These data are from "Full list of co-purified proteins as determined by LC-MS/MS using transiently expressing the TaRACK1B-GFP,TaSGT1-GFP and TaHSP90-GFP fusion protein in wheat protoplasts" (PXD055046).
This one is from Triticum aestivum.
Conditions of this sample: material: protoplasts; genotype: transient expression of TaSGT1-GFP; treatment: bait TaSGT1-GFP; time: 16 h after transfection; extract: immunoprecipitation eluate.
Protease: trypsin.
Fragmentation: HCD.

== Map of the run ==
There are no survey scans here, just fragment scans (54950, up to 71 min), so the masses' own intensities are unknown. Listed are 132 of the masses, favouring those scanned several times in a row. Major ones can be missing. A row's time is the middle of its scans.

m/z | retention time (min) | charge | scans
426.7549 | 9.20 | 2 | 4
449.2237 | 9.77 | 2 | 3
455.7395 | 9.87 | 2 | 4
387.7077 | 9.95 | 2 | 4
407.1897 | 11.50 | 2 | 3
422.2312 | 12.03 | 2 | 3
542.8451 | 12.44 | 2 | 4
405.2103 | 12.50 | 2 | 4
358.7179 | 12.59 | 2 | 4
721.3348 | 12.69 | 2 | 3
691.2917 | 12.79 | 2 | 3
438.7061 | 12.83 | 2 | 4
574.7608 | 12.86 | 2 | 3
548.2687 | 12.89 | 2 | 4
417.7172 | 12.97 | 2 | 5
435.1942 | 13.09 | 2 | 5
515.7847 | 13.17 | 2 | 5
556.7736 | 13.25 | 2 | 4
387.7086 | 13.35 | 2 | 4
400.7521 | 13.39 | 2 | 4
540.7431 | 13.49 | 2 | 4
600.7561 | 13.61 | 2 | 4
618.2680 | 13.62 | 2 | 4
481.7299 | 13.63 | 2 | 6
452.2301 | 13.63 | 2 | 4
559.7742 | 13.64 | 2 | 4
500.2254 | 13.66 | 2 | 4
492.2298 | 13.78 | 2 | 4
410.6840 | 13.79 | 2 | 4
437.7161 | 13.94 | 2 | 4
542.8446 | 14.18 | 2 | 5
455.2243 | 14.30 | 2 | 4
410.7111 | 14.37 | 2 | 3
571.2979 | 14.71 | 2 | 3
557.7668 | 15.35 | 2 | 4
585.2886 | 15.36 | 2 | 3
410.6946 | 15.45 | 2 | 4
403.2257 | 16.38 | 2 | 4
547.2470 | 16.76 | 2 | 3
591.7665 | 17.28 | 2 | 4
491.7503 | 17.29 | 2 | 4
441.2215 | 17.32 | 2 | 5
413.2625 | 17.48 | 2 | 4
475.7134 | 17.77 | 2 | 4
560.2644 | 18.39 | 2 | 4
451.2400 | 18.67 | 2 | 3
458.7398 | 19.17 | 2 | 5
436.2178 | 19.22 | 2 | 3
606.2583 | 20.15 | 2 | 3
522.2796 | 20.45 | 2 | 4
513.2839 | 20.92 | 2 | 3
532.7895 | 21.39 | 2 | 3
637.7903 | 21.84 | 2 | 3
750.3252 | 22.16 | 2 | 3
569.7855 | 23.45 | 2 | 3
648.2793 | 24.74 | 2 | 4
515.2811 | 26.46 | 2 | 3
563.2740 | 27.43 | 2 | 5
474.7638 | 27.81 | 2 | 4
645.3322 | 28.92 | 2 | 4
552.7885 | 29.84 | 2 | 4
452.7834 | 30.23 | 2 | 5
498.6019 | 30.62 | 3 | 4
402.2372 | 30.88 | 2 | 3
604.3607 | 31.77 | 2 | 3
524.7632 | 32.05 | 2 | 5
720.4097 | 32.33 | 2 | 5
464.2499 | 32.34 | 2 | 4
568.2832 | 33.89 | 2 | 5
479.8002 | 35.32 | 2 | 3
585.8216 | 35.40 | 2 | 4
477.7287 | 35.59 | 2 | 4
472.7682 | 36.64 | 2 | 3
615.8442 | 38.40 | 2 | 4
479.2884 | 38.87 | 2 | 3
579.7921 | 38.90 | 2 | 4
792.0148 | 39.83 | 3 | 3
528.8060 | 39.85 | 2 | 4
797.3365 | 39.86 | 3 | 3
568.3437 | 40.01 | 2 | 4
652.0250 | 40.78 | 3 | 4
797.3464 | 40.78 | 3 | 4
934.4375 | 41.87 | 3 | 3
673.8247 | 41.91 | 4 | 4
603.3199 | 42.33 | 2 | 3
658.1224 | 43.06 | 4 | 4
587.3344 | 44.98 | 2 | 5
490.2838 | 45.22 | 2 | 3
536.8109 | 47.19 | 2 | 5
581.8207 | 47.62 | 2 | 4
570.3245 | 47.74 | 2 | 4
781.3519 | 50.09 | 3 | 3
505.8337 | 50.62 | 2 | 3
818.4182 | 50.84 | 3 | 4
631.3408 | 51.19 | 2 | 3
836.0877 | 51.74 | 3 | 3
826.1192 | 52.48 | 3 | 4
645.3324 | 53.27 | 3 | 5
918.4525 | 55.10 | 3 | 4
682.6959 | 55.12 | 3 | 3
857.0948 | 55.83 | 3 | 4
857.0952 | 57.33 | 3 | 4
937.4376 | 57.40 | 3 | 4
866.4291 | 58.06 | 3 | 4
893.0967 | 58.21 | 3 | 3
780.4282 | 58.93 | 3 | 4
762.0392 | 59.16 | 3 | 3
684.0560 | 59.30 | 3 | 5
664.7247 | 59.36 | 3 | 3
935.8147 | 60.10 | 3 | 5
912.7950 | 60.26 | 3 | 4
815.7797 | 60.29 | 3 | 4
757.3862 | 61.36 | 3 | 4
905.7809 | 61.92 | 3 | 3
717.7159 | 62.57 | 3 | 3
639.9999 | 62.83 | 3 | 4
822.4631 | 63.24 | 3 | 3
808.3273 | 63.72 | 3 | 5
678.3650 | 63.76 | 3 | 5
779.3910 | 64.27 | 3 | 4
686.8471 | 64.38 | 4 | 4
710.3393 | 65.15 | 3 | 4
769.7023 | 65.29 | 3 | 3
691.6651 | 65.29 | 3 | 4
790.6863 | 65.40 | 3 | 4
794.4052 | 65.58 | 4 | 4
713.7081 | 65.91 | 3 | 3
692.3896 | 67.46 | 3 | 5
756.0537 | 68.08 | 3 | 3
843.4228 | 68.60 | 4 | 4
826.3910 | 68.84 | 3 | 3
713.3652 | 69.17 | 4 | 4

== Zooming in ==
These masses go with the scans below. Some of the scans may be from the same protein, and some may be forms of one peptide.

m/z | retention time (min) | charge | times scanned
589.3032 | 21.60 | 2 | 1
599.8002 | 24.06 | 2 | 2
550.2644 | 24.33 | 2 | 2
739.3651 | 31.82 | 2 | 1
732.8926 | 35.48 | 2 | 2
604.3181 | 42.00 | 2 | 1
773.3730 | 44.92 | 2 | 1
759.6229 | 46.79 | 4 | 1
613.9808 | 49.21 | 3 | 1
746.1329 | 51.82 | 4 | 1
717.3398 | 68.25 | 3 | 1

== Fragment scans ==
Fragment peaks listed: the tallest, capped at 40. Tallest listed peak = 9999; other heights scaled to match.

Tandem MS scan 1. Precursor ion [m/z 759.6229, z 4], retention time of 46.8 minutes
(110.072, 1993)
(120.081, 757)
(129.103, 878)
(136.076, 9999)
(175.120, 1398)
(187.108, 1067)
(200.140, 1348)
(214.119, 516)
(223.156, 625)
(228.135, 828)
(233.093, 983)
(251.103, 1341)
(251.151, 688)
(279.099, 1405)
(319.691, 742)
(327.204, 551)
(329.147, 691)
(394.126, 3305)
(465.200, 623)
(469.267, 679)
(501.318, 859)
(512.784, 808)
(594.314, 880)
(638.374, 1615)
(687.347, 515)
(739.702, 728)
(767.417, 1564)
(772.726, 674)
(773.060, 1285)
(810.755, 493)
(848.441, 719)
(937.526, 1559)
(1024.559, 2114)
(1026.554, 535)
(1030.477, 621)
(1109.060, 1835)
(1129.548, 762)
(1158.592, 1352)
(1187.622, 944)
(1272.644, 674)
Interpretation: YDDVNLVTIRENTEGEYSGLEHQVVR
Est. probability: 0.99
Alternatives: none close
From: Isopropylmalate dehydrogenase-like domain-containing protein (CFC21_083418, A0A9R1I8K7)
Peak assignments: 175.120 y1, 501.318 y4, 638.374 y5, 319.691 y5^2, 767.417 y6, 937.526 y8, 469.267 y8^2, 1024.559 y9, 512.784 y9^2, 1187.622 y10, 594.314 y10^2, 687.347 y12^2, 1109.060 y19^2, 739.702 y19^3, 1158.592 y20^2, 772.726 y20^3, 848.441 y22^3, 279.099 b2, 394.126 b3, 251.103 a2, 200.140 int(NL-CO), 214.119 int(VN), 228.135 int(NL), 327.204 int(VNL), 329.147 int(DVN), 110.072 immonium H, 136.076 immonium Y, 773.060 y20^3 13C

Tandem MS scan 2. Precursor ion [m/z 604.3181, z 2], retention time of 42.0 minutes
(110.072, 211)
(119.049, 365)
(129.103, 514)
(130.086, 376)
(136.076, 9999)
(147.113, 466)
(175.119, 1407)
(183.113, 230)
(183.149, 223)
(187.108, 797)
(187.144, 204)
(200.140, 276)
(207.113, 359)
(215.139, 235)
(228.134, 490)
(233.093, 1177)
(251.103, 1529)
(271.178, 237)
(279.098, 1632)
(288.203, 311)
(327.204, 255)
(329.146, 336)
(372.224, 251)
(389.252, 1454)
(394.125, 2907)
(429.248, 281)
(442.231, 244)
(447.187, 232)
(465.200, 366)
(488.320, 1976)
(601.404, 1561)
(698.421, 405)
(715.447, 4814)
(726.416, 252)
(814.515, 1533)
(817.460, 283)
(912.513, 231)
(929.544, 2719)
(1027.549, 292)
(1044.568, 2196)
Compared with scan 1, this peptide measures about 1827.84 Da lighter. Recurring here: scan 1's b2, b3 and y1.
Interpretation: YDDVNLVTIR
Est. probability: 0.99
Alternatives: none close
From: Isopropylmalate dehydrogenase-like domain-containing protein (CFC21_083418, A0A9R1I8K7)
Peak assignments: 175.119 y1, 288.203 y2, 389.252 y3, 488.320 y4, 601.404 y5, 715.447 y6, 814.515 y7, 929.544 y8, 1044.568 y9, 279.098 b2, 394.125 b3, 271.178 y2-NH3, 372.224 y3-NH3, 698.421 y6-NH3, 912.513 y8-NH3, 1027.549 y9-NH3, 251.103 a2, 187.144 int(TI-CO), 200.140 int(NL-CO), 215.139 int(TI), 228.134 int(NL), 327.204 int(VNL), 329.146 int(DVN), 442.231 int(DVNL), 136.076 immonium Y

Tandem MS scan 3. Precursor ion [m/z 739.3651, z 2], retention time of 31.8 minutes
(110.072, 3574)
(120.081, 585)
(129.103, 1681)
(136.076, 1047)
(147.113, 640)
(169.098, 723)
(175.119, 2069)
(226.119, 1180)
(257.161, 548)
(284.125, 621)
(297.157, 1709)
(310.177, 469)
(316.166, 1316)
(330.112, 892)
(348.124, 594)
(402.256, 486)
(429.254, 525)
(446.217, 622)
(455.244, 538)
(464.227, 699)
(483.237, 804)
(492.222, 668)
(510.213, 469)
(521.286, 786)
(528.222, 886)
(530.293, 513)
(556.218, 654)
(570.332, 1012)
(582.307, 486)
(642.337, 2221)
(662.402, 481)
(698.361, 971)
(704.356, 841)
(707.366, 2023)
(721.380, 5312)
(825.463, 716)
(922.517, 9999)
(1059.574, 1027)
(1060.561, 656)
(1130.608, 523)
Interpretation: EAM(ox)AHPYFLQVR
Est. probability: 0.99
Alternatives: none close
From: Casein kinase II subunit alpha (CFC21_067787, A0A9R1H8G6)
Peak assignments: 175.119 y1, 662.402 y5, 825.463 y6, 922.517 y7, 1059.574 y8, 530.293 y8^2, 1130.608 y9, 348.124 b3, 556.218 b5, 257.161 y2-NH3, 284.125 b3-CH4SO, 330.112 b3-H2O, 492.222 b5-CH4SO, 528.222 a5, 707.366 p-CH4SO^2, 110.072 immonium H, 120.081 immonium F, 136.076 immonium Y

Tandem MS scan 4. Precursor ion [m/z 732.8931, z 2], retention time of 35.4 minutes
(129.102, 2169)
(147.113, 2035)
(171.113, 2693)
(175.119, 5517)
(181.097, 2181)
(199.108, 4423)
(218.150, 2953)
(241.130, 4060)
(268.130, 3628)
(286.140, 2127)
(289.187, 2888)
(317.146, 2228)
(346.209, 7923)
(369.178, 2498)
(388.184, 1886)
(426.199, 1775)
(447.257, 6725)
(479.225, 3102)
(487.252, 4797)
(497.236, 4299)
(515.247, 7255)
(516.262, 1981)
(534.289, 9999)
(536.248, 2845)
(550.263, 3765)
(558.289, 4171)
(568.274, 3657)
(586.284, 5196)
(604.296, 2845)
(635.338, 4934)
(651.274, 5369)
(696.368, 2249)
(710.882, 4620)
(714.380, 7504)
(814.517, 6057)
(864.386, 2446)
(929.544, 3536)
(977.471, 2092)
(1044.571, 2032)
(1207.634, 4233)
Compared with scan 2, this peptide measures about 257.15 Da heavier. Shared peaks include scan 2's y1, y7, y8 and y9. Shifted by that mass: scan 2's b2 to 536.248 (b4 here), b3 to 651.274 (b5 here).
Interpretation: TRYDDVNLVTIR
Est. probability: 0.99
Alternatives: none close
From: Isopropylmalate dehydrogenase-like domain-containing protein (CFC21_083418, A0A9R1I8K7)
Peak assignments: 175.119 y1, 814.517 y7, 929.544 y8, 1044.571 y9, 1207.634 y10, 536.248 b4, 651.274 b5, 864.386 b7, 977.471 b8, 241.130 b2-NH3

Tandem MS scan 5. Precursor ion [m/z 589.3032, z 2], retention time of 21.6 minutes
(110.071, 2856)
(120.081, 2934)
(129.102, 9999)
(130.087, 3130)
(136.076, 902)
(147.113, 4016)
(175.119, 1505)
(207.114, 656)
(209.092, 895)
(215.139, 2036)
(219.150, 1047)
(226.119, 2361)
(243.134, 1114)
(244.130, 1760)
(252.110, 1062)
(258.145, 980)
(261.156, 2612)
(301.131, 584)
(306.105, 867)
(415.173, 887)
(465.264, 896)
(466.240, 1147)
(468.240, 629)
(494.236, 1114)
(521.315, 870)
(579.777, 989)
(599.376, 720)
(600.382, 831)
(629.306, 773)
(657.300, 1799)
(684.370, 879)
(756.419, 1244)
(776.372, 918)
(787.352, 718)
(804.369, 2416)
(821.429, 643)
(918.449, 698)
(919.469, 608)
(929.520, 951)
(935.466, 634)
Interpretation: IENHYFINK
Est. probability: 0.99
Alternatives: none close
From: Proline iminopeptidase (LOC123062853, A0A3B5Y450)
Peak assignments: 147.113 y1, 261.156 y2, 684.370 y5, 821.429 y6, 935.466 y7, 468.240 y7^2, 243.134 b2, 494.236 b4, 657.300 b5, 804.369 b6, 129.102 y1-H2O, 130.087 y1-NH3, 244.130 y2-NH3, 918.449 y7-NH3, 215.139 a2, 466.240 a4, 629.306 a5, 776.372 a6, 252.110 int(NH), 301.131 int(HY), 415.173 int(NHY), 110.071 immonium H, 120.081 immonium F, 136.076 immonium Y

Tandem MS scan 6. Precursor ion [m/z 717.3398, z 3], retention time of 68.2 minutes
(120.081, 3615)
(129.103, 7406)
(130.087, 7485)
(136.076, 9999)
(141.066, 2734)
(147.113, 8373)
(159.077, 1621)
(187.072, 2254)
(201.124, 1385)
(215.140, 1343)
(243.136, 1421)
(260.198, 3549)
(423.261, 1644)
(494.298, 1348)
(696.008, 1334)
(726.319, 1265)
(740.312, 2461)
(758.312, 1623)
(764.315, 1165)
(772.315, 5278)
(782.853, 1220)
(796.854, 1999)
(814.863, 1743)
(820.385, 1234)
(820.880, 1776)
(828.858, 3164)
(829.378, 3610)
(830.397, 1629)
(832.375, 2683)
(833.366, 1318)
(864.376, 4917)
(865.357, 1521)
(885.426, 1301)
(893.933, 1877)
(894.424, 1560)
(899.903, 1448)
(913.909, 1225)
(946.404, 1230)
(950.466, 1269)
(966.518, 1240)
Interpretation: ADLEM(ox)QIESLTEELAYLK with a potassium ion in place of a proton (+37.956 Da) (unlocalised)
Est. probability: 0.40
Alternatives: another sequence or form, probability 0.60
From: Keratin, type I cytoskeletal 10 (KRT10, P13645, Homo sapiens) (or a close relative), a common contaminant, if the peptide is right
Peak assignments: 147.113 y1, 260.198 y2, 423.261 y3, 494.298 y4, 966.518 y8, 187.072 b2, 129.103 y1-H2O, 130.087 y1-NH3, 159.077 a2, 696.008 p-CH4SO^3, 136.076 immonium Y

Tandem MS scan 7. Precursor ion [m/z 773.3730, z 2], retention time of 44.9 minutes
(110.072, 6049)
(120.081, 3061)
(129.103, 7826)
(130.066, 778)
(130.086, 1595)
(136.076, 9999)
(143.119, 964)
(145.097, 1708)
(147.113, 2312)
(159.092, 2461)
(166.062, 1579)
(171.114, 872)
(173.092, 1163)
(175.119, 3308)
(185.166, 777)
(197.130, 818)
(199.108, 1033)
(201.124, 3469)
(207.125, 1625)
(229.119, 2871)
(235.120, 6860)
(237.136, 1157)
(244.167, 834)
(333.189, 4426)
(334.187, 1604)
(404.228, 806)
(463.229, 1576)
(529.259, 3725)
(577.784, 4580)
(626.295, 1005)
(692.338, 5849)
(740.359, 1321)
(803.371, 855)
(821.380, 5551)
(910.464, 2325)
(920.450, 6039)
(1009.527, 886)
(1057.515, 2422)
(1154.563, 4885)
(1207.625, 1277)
Interpretation: DLYPHVEPFDTGR
Est. probability: 0.99
Alternatives: none close
From: Proline iminopeptidase (LOC123062853, A0A3B5Y450)
Peak assignments: 175.119 y1, 333.189 y3, 692.338 y6, 821.380 y7, 920.450 y8, 1057.515 y9, 529.259 y9^2, 1154.563 y10, 577.784 y10^2, 229.119 b2, 626.295 b5, 803.371 y7-H2O, 201.124 a2, 207.125 int(PH-CO), 235.120 int(PH), 237.136 int(HV), 334.187 int(PHV), 463.229 int(PHVE), 110.072 immonium H, 120.081 immonium F, 136.076 immonium Y

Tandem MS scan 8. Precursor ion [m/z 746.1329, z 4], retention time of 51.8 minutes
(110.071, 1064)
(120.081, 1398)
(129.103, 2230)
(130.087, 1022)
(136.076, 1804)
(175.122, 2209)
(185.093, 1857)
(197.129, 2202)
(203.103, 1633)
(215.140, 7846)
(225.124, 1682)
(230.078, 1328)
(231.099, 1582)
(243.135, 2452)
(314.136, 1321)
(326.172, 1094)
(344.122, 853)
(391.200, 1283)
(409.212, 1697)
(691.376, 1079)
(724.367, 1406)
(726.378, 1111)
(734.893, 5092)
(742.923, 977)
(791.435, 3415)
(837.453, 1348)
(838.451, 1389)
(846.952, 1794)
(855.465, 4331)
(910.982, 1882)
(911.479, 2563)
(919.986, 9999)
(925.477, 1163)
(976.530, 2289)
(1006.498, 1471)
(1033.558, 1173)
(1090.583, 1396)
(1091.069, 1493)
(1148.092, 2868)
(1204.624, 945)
Interpretation: ELTTEIDNNIEQISSYKSEITELRR
Est. probability: 0.99
Alternatives: none close
From: Keratin, type I cytoskeletal 10 (KRT10, P13645, Homo sapiens) (or a close relative), a common contaminant
Peak assignments: 175.122 y1, 691.376 y11^2, 734.893 y12^2, 791.435 y13^2, 855.465 y14^2, 919.986 y15^2, 976.530 y16^2, 1033.558 y17^2, 1090.583 y18^2, 1148.092 y19^2, 1204.624 y20^2, 243.135 b2, 726.378 y12-NH3^2, 846.952 y14-NH3^2, 910.982 y15-H2O^2, 911.479 y15-NH3^2, 225.124 b2-H2O, 326.172 b3-H2O, 215.140 a2, 185.093 int(TT-H2O), 203.103 int(TT), 230.078 int(DN), 231.099 int(TE), 344.122 int(DNN), 136.076 immonium Y

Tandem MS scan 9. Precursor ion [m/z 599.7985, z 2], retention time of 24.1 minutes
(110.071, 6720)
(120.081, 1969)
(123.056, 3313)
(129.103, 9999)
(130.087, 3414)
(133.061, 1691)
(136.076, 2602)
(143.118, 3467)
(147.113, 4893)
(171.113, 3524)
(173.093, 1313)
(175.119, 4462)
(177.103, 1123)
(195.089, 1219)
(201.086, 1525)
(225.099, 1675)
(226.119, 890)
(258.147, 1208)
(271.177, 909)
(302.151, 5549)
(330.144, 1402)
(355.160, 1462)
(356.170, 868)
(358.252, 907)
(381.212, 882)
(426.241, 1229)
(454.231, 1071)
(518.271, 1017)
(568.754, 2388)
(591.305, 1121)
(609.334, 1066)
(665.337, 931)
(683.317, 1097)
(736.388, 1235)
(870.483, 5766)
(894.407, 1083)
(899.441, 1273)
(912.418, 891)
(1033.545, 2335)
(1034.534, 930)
Interpretation: VAEYAFHYAK
Est. probability: 0.99
Alternatives: none close
From: Isopropylmalate dehydrogenase-like domain-containing protein (CFC21_083418, A0A9R1I8K7)
Peak assignments: 147.113 y1, 381.212 y3, 518.271 y4, 665.337 y5, 736.388 y6, 899.441 y7, 171.113 b2, 129.103 y1-H2O, 130.087 y1-NH3, 143.118 a2, 356.170 int(AFH), 110.071 immonium H, 120.081 immonium F, 136.076 immonium Y

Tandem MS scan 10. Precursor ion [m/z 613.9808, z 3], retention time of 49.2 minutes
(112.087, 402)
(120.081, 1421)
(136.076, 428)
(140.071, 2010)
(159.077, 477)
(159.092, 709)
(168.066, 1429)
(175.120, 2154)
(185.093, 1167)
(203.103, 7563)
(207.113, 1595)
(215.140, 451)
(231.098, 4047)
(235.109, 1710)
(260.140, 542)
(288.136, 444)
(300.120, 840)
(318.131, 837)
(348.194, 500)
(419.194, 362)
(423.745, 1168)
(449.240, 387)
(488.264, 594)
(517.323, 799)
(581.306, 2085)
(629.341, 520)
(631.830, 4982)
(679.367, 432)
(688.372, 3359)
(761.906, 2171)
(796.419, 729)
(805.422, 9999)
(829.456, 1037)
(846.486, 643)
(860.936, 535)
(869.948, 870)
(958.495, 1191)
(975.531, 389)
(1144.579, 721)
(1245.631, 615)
Interpretation: TESFLTWESLESVRR
Est. probability: 0.99
Alternatives: none close
From: Isopropylmalate dehydrogenase-like domain-containing protein (CFC21_083418, A0A9R1I8K7)
Peak assignments: 175.120 y1, 517.323 y4, 846.486 y7, 423.745 y7^2, 975.531 y8, 488.264 y8^2, 581.306 y9^2, 631.830 y10^2, 688.372 y11^2, 761.906 y12^2, 805.422 y13^2, 869.948 y14^2, 231.098 b2, 318.131 b3, 629.341 y5-NH3, 829.456 y7-NH3, 958.495 y8-NH3, 1144.579 y9-NH3, 1245.631 y10-NH3, 679.367 y11-H2O^2, 796.419 y13-H2O^2, 860.936 y14-H2O^2, 300.120 b3-H2O, 203.103 a2, 207.113 int(SF-CO), 215.140 int(LT), 235.109 int(SF), 260.140 int(TW-CO), 288.136 int(TW), 348.194 int(SFL), 449.240 int(SFLT), 112.087 immonium R-NH3, 120.081 immonium F, 159.092 immonium W

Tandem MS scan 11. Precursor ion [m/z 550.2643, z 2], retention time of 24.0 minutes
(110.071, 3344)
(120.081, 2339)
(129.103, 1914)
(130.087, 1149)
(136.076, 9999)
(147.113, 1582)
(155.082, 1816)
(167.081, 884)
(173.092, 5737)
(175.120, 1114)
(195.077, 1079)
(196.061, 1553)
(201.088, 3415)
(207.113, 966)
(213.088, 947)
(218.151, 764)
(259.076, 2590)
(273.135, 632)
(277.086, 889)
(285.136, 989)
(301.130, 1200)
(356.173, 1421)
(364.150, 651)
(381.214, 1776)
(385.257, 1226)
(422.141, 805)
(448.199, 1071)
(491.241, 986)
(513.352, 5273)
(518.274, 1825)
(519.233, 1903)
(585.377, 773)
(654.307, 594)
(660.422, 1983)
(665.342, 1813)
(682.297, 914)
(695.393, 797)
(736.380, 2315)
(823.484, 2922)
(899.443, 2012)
Relative to scan 9, this peptide measures about 99.07 Da lighter. Recurring here: that scan's y1, y3, y4, y5, y6 and y7.
Interpretation: AEYAFHYAK
Est. probability: 0.99
Alternatives: none close
From: Isopropylmalate dehydrogenase-like domain-containing protein (CFC21_083418, A0A9R1I8K7)
Peak assignments: 147.113 y1, 218.151 y2, 381.214 y3, 518.274 y4, 665.342 y5, 736.380 y6, 899.443 y7, 201.088 b2, 364.150 b3, 129.103 y1-H2O, 130.087 y1-NH3, 173.092 a2, 273.135 int(HY-CO), 285.136 int(FH), 301.130 int(HY), 356.173 int(AFH), 448.199 int(FHY), 519.233 int(YAFH), 110.071 immonium H, 120.081 immonium F, 136.076 immonium Y

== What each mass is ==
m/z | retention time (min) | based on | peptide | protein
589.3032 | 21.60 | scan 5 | IENHYFINK | Proline iminopeptidase (A0A3B5Y450)
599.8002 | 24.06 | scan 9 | VAEYAFHYAK | Isopropylmalate dehydrogenase-like domain-containing protein (A0A9R1I8K7)
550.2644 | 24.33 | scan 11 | AEYAFHYAK | Isopropylmalate dehydrogenase-like domain-containing protein (A0A9R1I8K7)
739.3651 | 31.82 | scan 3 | EAM(ox)AHPYFLQVR | Casein kinase II subunit alpha (A0A9R1H8G6)
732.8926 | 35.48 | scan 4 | TRYDDVNLVTIR | Isopropylmalate dehydrogenase-like domain-containing protein (A0A9R1I8K7)
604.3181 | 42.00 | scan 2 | YDDVNLVTIR | Isopropylmalate dehydrogenase-like domain-containing protein (A0A9R1I8K7)
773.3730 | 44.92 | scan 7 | DLYPHVEPFDTGR | Proline iminopeptidase (A0A3B5Y450)
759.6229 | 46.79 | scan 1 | YDDVNLVTIRENTEGEYSGLEHQVVR | Isopropylmalate dehydrogenase-like domain-containing protein (A0A9R1I8K7)
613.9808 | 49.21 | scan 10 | TESFLTWESLESVRR | Isopropylmalate dehydrogenase-like domain-containing protein (A0A9R1I8K7)
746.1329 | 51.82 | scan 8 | ELTTEIDNNIEQISSYKSEITELRR | KRT10 of Homo sapiens (or a close relative), a contaminant
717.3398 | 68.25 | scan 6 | ADLEM(ox)QIESLTEELAYLK, carrying a potassium ion in place of a proton (+37.956 Da) at an undetermined site (only a guess) | KRT10 of Homo sapiens (or a close relative), a contaminant, if the peptide is right

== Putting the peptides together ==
- Scans 1, 2, 4, 9, 10 and 11: 6 peptides of Isopropylmalate dehydrogenase-like domain-containing protein (CFC21_083418, A0A9R1I8K7). These scans cover residues 110-124, 169-196 and 213-222 of its 396 residues.
- Scans 5 and 7: 2 peptides of Proline iminopeptidase (LOC123062853, A0A3B5Y450). These scans cover residues 80-92 and 306-314 of its 395 residues.